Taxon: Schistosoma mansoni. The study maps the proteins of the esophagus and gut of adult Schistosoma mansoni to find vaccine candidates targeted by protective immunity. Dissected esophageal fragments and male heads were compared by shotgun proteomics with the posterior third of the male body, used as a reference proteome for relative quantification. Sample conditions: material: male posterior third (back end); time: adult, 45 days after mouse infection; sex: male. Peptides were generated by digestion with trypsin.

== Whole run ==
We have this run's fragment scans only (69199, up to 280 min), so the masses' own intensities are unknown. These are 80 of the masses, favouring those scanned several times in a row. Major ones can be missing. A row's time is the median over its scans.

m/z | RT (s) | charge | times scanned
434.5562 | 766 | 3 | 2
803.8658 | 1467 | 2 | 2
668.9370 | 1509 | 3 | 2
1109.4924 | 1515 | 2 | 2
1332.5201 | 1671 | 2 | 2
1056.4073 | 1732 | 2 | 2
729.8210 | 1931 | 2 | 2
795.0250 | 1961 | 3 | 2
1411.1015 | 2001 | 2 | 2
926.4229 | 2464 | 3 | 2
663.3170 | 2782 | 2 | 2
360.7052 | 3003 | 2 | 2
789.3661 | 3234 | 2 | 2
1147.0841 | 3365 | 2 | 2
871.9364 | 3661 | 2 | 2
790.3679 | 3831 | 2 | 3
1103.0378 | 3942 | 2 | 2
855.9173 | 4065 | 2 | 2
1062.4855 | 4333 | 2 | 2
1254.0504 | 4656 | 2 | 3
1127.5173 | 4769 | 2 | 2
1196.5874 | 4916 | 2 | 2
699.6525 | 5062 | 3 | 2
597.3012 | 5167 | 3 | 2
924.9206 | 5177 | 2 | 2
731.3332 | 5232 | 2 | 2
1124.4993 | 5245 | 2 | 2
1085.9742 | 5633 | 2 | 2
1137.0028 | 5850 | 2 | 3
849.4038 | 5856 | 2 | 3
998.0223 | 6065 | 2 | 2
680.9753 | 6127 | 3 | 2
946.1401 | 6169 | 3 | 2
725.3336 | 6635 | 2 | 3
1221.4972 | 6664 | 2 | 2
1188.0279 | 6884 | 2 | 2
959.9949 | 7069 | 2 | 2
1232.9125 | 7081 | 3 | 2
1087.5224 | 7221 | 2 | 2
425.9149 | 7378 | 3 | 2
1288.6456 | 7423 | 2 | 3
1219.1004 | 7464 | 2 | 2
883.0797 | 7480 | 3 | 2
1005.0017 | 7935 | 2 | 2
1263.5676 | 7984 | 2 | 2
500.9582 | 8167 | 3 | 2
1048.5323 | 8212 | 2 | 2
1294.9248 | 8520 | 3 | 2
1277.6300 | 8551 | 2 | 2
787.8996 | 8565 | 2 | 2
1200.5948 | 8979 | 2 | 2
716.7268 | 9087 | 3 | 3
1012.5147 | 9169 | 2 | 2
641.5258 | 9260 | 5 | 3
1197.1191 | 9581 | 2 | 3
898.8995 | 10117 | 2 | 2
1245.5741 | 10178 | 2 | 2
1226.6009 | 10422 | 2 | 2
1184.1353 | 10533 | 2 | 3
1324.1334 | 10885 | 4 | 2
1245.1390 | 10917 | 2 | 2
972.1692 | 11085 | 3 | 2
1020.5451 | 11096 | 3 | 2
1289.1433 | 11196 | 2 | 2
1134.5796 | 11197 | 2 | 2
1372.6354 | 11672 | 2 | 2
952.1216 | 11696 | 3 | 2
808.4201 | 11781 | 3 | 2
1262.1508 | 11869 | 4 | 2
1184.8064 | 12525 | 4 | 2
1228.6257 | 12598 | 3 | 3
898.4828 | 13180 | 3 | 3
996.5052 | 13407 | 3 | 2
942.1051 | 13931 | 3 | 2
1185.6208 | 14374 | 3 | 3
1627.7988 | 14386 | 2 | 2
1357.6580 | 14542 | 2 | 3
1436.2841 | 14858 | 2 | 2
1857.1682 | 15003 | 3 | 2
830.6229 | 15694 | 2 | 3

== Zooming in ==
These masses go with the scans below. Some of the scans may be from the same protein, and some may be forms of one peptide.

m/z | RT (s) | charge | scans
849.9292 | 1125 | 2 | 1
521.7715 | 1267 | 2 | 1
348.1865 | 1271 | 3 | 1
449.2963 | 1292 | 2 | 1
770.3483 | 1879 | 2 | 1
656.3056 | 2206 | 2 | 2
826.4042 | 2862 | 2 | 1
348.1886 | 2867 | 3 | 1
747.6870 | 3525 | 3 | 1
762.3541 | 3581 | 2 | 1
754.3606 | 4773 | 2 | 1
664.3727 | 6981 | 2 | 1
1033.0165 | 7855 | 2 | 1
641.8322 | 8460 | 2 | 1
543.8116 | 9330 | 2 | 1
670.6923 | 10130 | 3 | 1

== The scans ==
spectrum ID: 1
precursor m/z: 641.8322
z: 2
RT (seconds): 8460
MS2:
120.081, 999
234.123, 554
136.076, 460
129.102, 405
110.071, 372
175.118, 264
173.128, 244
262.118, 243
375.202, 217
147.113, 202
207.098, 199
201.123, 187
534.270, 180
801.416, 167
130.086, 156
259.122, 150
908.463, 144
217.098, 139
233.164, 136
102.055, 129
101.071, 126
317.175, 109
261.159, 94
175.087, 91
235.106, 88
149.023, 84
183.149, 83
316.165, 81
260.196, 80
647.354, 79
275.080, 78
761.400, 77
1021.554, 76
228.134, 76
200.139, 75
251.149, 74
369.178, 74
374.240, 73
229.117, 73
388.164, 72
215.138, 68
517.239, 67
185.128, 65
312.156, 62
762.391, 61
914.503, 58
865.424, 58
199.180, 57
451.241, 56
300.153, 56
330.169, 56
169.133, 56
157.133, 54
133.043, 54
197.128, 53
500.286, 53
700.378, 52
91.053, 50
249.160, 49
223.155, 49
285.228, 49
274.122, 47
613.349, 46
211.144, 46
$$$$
Interpreted peaks:
immonium F	120.08
a2	234.12
y1-18	129.10
b2	262.12
b3	375.20
y1	147.11
y4	534.27
y1-17	130.09
y7	908.46
y2	260.20
y5	647.35
y6	761.40
y8	1021.55
y3	374.24
int NIC[Carbamidomethyl]	388.16
y4-17	517.24
immonium C(cam)	133.04
Hits:
#1 NFLFNIC[Carbamidomethyl]NLK (confidence 99%)

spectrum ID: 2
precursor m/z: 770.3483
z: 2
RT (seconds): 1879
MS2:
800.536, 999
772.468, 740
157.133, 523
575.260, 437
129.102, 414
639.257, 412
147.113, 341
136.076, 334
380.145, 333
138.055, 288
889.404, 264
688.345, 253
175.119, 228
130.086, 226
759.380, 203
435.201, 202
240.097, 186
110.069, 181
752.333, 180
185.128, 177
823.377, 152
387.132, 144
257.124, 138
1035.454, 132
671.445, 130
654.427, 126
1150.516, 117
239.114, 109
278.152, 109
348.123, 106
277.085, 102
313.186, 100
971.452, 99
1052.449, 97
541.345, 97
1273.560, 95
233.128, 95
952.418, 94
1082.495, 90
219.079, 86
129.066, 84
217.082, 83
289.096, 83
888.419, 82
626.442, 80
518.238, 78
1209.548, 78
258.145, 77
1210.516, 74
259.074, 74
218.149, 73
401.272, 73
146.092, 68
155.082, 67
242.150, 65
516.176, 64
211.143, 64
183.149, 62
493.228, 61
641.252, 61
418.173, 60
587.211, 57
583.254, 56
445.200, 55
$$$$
Interpreted peaks:
a2	157.13
y5-64	575.26
y1-18	129.10
y5	639.26
y1	147.11
y6-64	688.35
y1-17	130.09
y7-64	759.38
y3	435.20
b2	185.13
y7	823.38
y9-64	1035.45
int M[Oxidation]EA	348.12
b3	313.19
y8	952.42
y8-64	888.42
y4-64	518.24
y2-17	258.15
int ALG	242.15
y3-17	418.17
Hits:
#1 AIQQM[Oxidation]EALGM[Oxidation]C[Carbamidomethyl]QK (confidence 99%)

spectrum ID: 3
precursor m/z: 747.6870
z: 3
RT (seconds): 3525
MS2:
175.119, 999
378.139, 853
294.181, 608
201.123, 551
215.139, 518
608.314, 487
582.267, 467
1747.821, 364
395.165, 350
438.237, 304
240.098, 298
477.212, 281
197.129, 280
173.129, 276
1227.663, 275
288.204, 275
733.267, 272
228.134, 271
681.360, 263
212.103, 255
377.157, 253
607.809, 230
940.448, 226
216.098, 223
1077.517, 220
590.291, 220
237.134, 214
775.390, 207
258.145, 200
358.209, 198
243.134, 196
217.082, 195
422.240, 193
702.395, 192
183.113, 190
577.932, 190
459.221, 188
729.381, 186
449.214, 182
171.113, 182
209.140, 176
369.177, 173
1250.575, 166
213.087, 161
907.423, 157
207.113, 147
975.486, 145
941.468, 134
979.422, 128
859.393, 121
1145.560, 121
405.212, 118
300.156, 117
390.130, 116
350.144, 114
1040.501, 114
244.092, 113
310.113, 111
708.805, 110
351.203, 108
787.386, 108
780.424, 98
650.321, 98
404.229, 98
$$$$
Interpreted peaks:
b3-17	378.14
y2	294.18
y16	1747.82
b3	395.17
y4	438.24
b2-18	240.10
b4-17	477.21
y7	681.36
b3-18	377.16
y9	940.45
int ASG	216.10
y10	1077.52
b5-17	590.29
b8-17	975.49
int HGD	310.11
y3	351.20
y8	780.42
Hits:
#1 QEHVLFTHGDHC[Carbamidomethyl]VTAASGFK (confidence 90%)

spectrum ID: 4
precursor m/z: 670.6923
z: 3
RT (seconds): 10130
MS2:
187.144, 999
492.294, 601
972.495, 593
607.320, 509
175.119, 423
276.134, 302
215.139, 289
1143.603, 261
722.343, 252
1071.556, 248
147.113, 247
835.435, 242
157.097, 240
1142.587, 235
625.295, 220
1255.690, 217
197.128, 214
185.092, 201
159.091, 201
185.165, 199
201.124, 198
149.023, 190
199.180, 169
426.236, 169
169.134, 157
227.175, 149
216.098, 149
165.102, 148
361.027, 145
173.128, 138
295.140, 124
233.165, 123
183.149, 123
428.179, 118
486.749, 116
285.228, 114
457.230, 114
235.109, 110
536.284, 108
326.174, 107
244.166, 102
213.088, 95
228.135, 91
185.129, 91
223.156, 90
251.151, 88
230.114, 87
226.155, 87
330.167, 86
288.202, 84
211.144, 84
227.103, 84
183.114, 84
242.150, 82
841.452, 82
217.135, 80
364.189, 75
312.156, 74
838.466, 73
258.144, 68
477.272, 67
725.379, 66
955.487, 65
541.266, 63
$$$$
Interpreted peaks:
a2	187.14
y4	492.29
y8	972.50
y5	607.32
y1	175.12
b2	215.14
y6	722.34
y9	1071.56
y7	835.44
int PS-28	157.10
y10	1142.59
b6-17	625.30
y11	1255.69
b2-18	197.13
int PS	185.09
int II-28	199.18
int PSQI	426.24
int II	227.18
int SQ	216.10
int DPSQ	428.18
y8^2+	486.75
y9^2+	536.28
int LDP	326.17
int DP	213.09
int IA	185.13
int HI-28	223.16
int HI	251.15
b3	330.17
y2	288.20
int QI	242.15
b3-18	312.16
Hits:
#1 TLDPSQIIAVHIDN[Deamidated]GFLR (confidence 99%)

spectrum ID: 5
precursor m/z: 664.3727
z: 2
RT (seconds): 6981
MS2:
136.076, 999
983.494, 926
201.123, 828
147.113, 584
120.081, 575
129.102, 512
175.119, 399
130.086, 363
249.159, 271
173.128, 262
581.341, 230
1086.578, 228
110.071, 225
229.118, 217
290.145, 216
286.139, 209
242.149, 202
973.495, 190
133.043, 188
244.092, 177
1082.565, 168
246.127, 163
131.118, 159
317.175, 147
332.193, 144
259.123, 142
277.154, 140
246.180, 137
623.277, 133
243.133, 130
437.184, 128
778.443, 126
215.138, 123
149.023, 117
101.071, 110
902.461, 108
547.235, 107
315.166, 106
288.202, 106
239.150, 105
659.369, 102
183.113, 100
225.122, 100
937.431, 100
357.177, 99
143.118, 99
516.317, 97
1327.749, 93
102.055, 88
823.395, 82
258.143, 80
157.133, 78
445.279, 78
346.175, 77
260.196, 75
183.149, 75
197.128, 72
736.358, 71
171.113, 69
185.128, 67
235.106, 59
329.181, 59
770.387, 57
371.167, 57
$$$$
Interpreted peaks:
b8	983.49
y1	147.11
y1-18	129.10
y1-17	130.09
b5	581.34
b9	1082.57
y2	246.18
b2-17	239.15
Hits:
#1 VRLPDWTDVVK (confidence 90%)
Probably mixed in: DIYNSLAFDDR (2+, m/z 664.81): y1 175.12, b2 229.12, y2 290.15, y5 623.28, y6 736.36, y7 823.40, y8 937.43

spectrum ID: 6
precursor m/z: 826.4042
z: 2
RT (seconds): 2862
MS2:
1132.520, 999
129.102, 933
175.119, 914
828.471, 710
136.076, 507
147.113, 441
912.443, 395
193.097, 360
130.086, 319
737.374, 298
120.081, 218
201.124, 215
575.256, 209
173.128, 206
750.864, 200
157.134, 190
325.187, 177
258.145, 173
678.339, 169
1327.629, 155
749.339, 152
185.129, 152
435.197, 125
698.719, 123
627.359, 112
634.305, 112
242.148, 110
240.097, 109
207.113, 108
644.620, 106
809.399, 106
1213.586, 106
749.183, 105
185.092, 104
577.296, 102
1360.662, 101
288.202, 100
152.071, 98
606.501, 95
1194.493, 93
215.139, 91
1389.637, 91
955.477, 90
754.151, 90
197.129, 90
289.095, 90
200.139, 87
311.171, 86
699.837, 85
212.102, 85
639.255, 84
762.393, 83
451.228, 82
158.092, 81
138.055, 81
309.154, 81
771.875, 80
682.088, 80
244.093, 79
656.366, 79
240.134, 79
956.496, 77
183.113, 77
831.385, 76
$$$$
Against scan 2, this peptide measures about 112.11 Da heavier. Recurring here: scan 2's y1, y3 and y5.
Interpreted peaks:
y1-18	129.10
y1	147.11
y1-17	130.09
y2-17	258.15
y3	435.20
y10-17	1194.49
b2	200.14
y5	639.26
b2-17	183.11
Hits:
#1 KAIQQMEALGM[Oxidation]C[Carbamidomethyl]QK (confidence 80%)
#2 KAIQQM[Oxidation]EALGMC[Carbamidomethyl]QK (confidence 10%)
Same sequence; the site is what is uncertain.

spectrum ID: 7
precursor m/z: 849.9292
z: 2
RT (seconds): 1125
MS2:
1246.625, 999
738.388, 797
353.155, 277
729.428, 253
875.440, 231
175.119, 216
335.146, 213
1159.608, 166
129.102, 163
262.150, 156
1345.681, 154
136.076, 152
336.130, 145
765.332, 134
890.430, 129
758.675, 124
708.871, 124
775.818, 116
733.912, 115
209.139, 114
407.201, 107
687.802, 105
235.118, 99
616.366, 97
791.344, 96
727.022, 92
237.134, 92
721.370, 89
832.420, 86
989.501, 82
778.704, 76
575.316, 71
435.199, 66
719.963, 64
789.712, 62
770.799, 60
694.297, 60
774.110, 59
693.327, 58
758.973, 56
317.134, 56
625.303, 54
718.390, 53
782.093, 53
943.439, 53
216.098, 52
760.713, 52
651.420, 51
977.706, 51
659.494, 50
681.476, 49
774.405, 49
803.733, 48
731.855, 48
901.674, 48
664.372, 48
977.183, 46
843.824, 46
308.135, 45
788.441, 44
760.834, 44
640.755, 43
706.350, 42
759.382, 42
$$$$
Interpreted peaks:
y12	1246.63
y6	738.39
b3	353.16
y7	875.44
y1	175.12
b3-18	335.15
y11	1159.61
y2	262.15
y13	1345.68
b3-17	336.13
int HV-28	209.14
int HP	235.12
int HV	237.13
y6-17	721.37
b4-17	435.20
b10-17	943.44
b2	216.10
Hits:
#1 QSHVSGGGIHPHLESR at M+1 (confidence 99%)

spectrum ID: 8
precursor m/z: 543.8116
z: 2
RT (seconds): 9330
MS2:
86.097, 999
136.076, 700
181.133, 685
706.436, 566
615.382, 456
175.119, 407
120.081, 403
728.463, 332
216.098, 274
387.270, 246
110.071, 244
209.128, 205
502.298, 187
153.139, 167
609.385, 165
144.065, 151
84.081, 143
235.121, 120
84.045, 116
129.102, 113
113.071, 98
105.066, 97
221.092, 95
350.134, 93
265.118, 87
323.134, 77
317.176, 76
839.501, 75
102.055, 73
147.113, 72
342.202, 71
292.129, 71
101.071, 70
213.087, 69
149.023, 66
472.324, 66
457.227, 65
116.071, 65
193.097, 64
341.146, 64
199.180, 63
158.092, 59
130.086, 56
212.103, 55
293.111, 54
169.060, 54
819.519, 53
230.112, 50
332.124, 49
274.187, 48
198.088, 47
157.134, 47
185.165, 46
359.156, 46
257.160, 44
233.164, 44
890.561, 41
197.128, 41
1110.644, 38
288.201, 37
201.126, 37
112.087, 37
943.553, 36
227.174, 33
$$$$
Interpreted peaks:
immonium L/I	86.10
y5	615.38
y1	175.12
y6	728.46
y3	387.27
y4	502.30
b1	144.07
immonium Q-17	84.05
y7-17	839.50
int ILD	342.20
immonium Q	101.07
b2-18	213.09
a1	116.07
b3-18	341.15
y1-17	158.09
y2	274.19
b3	359.16
y2-17	257.16
immonium R-17	112.09
y8	943.55
Hits:
#1 [Acetyl]-TSQILDLVR (confidence 99%)

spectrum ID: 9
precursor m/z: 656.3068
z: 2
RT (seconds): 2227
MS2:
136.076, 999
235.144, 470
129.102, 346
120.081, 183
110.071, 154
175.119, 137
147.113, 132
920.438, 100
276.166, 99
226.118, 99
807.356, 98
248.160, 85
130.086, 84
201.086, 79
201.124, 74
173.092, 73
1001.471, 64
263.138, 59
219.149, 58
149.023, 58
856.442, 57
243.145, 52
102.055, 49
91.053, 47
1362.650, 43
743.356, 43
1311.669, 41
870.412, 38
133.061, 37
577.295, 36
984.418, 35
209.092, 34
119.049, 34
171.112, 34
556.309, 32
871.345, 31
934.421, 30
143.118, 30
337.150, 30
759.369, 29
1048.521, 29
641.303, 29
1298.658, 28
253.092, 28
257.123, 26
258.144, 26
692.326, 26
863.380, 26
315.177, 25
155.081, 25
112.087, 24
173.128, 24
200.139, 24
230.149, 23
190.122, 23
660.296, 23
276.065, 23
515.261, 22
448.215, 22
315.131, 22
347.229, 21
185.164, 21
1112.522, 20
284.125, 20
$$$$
Interpreted peaks:
immonium F	120.08
y1	175.12
y2	276.17
y10-64	1001.47
a2	219.15
immonium E	102.06
y7-64	759.37
immonium R-17	112.09
y6-64	660.30
y4	448.22
Hits:
#1 VFGGQVM[Oxidation]EGDTR (confidence 55%)

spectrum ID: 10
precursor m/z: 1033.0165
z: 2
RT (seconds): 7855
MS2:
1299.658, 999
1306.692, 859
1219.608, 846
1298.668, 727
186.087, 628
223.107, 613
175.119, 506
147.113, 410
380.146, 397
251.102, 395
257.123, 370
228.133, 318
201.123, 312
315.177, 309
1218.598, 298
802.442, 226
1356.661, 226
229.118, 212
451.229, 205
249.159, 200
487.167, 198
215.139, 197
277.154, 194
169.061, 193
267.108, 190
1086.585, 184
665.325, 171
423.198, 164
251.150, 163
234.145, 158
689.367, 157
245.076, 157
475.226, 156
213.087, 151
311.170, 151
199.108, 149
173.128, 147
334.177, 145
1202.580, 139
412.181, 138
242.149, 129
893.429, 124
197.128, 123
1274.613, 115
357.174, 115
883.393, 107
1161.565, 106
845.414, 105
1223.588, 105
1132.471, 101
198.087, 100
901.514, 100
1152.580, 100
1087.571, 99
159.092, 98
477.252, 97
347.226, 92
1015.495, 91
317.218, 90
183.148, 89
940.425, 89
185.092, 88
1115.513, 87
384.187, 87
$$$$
Interpreted peaks:
y11 isotope	1219.61
y1	147.11
y11	1218.60
a2	249.16
b2	277.15
y6	665.33
b3	334.18
y8	893.43
b7	845.41
b10-18	1152.58
y4	477.25
y3	317.22
Hits:
#1 LYGVQFHPEVDLSTC[Carbamidomethyl]GLK at M+2 (confidence 75%)

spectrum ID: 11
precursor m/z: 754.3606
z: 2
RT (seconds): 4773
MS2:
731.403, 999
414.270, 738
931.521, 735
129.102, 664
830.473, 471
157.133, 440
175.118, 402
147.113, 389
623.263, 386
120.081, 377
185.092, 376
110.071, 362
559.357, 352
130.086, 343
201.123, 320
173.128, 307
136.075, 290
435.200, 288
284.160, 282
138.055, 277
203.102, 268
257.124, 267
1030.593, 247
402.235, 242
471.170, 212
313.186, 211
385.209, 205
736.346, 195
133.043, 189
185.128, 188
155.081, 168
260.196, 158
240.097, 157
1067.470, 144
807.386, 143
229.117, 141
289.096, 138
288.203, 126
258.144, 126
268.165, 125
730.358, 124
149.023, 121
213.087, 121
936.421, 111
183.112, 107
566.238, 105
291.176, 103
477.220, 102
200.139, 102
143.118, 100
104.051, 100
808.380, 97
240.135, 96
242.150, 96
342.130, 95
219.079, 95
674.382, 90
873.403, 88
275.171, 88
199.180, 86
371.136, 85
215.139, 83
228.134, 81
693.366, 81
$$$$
Relative to scan 2, this peptide measures about 31.98 Da lighter. Shared peaks include scan 2's b2, b3, y1 and y3.
Interpreted peaks:
y1-18	129.10
a2	157.13
y1	147.11
y5	623.26
y1-17	130.09
y3	435.20
b3	313.19
y6	736.35
immonium C(cam)	133.04
b2	185.13
y9	1067.47
y7	807.39
y2-17	258.14
y8	936.42
y4	566.24
immonium M	104.05
int ALG	242.15
y2	275.17
Hits:
#1 AIQQMEALGMC[Carbamidomethyl]QK (confidence 90%)

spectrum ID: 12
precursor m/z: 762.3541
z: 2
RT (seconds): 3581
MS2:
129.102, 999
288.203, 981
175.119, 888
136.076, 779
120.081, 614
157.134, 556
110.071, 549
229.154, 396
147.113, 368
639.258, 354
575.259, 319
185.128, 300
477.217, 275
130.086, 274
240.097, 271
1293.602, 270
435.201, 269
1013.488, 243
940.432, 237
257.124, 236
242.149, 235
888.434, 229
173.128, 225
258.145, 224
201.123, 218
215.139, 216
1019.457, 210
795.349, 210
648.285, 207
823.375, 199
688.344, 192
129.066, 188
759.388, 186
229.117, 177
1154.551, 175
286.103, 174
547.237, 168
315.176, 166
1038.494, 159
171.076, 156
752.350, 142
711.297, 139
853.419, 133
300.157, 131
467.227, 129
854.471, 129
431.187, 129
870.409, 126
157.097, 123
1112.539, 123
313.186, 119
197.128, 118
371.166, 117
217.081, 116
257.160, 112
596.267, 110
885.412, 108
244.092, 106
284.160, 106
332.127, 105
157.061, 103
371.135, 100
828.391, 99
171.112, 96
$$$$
Compared with scan 2, the neutral mass is about 15.99 Da lighter. Recurring here: that scan's b2, b3, y1, y3, y5 and y7.
Interpreted peaks:
y1-18	129.10
a2	157.13
y1	147.11
y5	639.26
y5-64	575.26
b2	185.13
y1-17	130.09
y3	435.20
y2-17	258.15
y9-64	1019.46
y7	823.38
y6-64	688.34
b3	313.19
y2-18	257.16
Hits:
#1 AIQQMEALGM[Oxidation]C[Carbamidomethyl]QK (confidence 99%)

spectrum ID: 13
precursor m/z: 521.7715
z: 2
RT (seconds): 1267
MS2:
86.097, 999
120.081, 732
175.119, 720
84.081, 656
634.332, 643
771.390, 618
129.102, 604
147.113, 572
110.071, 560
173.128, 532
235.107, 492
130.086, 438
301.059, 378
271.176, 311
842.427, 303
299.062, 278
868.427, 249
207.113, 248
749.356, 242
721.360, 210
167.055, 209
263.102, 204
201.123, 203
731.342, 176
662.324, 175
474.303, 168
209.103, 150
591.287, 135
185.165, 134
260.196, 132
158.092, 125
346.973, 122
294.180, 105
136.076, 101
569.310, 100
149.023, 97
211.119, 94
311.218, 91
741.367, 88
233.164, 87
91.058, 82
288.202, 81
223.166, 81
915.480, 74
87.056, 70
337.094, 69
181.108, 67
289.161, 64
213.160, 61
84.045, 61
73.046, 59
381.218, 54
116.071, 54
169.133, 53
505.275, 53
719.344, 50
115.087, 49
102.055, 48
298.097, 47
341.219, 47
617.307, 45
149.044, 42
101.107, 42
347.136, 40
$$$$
Interpreted peaks:
immonium L/I	86.10
y1	175.12
y5	634.33
y6	771.39
immonium H	110.07
a2	173.13
y2-17	271.18
y7	842.43
b8	868.43
b2	201.12
y4	474.30
int AH	209.10
int VI-28	185.17
y1-17	158.09
y2	288.20
int AH-28	181.11
int VI	213.16
int HC[Carbamidomethyl]	298.10
y5-17	617.31
int C[Carbamidomethyl]SV	347.14
Hits:
#1 SLAHC[Carbamidomethyl]SVIR (confidence 90%)

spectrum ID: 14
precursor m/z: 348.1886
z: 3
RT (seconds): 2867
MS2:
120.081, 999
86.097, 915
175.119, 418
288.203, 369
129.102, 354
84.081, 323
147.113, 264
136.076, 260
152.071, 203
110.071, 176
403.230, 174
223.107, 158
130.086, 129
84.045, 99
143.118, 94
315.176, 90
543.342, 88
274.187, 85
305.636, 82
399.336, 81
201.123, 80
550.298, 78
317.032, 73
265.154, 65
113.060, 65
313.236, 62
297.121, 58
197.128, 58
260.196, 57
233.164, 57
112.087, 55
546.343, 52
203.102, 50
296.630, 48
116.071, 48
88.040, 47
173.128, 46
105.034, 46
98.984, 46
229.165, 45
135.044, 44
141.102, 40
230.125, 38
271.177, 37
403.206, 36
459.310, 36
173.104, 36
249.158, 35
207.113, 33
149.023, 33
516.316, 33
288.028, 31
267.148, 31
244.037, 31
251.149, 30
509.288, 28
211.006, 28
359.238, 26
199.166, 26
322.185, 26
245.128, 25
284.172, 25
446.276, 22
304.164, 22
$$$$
The same neutral mass as scan 13, in a different charge state, but 27 min later. Recurring here: scan 13's b2, y1 and y2.
Interpreted peaks:
immonium L/I	86.10
y1	175.12
y2	288.20
immonium H	110.07
b2	201.12
immonium R-17	112.09
a2	173.13
y2-17	271.18
int LAH	322.19
Hits:
#1 SLAHC[Carbamidomethyl]SVIR (confidence 75%)

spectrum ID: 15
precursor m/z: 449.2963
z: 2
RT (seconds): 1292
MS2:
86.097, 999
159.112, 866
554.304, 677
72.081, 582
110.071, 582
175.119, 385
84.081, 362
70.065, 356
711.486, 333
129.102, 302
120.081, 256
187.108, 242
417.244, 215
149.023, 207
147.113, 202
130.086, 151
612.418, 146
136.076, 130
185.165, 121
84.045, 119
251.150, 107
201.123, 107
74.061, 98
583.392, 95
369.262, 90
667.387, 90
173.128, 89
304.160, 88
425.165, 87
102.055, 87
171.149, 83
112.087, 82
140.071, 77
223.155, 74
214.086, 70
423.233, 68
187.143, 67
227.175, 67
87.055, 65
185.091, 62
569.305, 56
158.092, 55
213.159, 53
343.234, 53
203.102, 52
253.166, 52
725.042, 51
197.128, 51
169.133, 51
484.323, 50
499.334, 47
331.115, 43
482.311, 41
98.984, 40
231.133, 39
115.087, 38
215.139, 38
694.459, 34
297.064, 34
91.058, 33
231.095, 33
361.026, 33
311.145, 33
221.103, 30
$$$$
Interpreted peaks:
immonium L/I	86.10
a2	159.11
immonium V	72.08
immonium K-17	84.08
immonium P	70.07
y6	711.49
y1-18	129.10
b2	187.11
y1	147.11
y1-17	130.09
y5	612.42
int VL-28	185.17
int VLR	369.26
immonium R-17	112.09
int VL	213.16
y3	343.23
int PV	197.13
int PV-28	169.13
y4	499.33
y4-17	482.31
y6-17	694.46
Hits:
#1 SVVLRPVK (confidence 99%)

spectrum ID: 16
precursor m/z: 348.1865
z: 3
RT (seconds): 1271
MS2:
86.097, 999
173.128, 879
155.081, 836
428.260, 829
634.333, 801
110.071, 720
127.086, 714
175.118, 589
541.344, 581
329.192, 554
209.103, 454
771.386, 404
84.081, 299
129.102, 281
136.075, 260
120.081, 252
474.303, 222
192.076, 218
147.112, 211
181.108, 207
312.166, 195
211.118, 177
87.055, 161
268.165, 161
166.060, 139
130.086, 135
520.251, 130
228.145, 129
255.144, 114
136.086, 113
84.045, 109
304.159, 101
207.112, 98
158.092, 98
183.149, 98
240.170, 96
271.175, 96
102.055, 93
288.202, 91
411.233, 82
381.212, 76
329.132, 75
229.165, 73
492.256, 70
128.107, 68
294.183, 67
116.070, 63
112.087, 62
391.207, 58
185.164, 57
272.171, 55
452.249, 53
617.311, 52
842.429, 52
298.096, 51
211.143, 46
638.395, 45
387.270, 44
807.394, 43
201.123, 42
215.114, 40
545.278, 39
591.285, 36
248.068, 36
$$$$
Same neutral mass as scan 13, in a different charge state and at about the same time. Shared peaks include scan 13's b2, y1, y2, y4, y5, y6 and y7.
Interpreted peaks:
immonium L/I	86.10
a2	173.13
y5	634.33
immonium H	110.07
y1	175.12
y6	771.39
y4	474.30
y1-17	158.09
y2-17	271.18
y2	288.20
immonium R-17	112.09
b4-18	391.21
y5-17	617.31
y7	842.43
y3	387.27
b2	201.12
Hits:
#1 SLAHC[Carbamidomethyl]SVIR (confidence 99%)
Probably mixed in: GPLVGPR (2+, m/z 348.21): b2 155.08, b3 268.17, y2 272.17, y3 329.19, y4 428.26, y5 541.34, y6 638.40

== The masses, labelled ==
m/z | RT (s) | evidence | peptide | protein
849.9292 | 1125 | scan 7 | QSHVSGGGIHPHLESR at M+1 | GMP synthase (glutamine-hydrolyzing) (G4M0Y0)
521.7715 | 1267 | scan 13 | SLAHC[Carbamidomethyl]SVIR | Small ribosomal subunit protein eS19 (G4VR71)
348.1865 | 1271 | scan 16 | SLAHC[Carbamidomethyl]SVIR | Small ribosomal subunit protein eS19 (G4VR71)
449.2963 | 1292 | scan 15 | SVVLRPVK | GMP synthase (glutamine-hydrolyzing) (G4M0Y0)
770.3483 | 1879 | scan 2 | AIQQM[Oxidation]EALGM[Oxidation]C[Carbamidomethyl]QK | Small ribosomal subunit protein eS19 (G4VR71)
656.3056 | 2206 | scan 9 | VFGGQVM[Oxidation]EGDTR (uncertain) | GMP synthase (glutamine-hydrolyzing) (G4M0Y0), if the peptide is right
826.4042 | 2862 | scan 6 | KAIQQMEALGM[Oxidation]C[Carbamidomethyl]QK (site uncertain) | Small ribosomal subunit protein eS19 (G4VR71)
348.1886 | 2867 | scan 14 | SLAHC[Carbamidomethyl]SVIR (uncertain) | Small ribosomal subunit protein eS19 (G4VR71), if the peptide is right
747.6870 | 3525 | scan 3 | QEHVLFTHGDHC[Carbamidomethyl]VTAASGFK | GMP synthase (glutamine-hydrolyzing) (G4M0Y0)
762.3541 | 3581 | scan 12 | AIQQMEALGM[Oxidation]C[Carbamidomethyl]QK | Small ribosomal subunit protein eS19 (G4VR71)
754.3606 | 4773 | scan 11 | AIQQMEALGMC[Carbamidomethyl]QK | Small ribosomal subunit protein eS19 (G4VR71)
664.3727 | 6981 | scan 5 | VRLPDWTDVVK | Small ribosomal subunit protein eS19 (G4VR71)
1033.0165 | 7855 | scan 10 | LYGVQFHPEVDLSTC[Carbamidomethyl]GLK at M+2 (uncertain) | GMP synthase (glutamine-hydrolyzing) (G4M0Y0), if the peptide is right
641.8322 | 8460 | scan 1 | NFLFNIC[Carbamidomethyl]NLK | GMP synthase (glutamine-hydrolyzing) (G4M0Y0)
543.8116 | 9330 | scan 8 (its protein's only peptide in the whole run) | [Acetyl]-TSQILDLVR | Translation initiation factor eIF2B subunit alpha (A0A3Q0KIJ4) (rests on one peptide)
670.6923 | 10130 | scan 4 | TLDPSQIIAVHIDN[Deamidated]GFLR | GMP synthase (glutamine-hydrolyzing) (G4M0Y0)

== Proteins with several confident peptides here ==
- Scans 1, 3, 4, 7 and 15: 5 peptides of GMP synthase (glutamine-hydrolyzing) (G4M0Y0). These scans cover residues 122-141, 181-190, 235-252, 348-363 and 680-687 of its 739 residues. Scans 9 and 10 may belong here too.
- Scans 2, 5, 6, 11, 12, 13 and 16: 4 peptides of Small ribosomal subunit protein eS19 (G4VR71). These scans cover residues 28-38 and 92-114 of its 142 residues. Scan 14 may belong here too.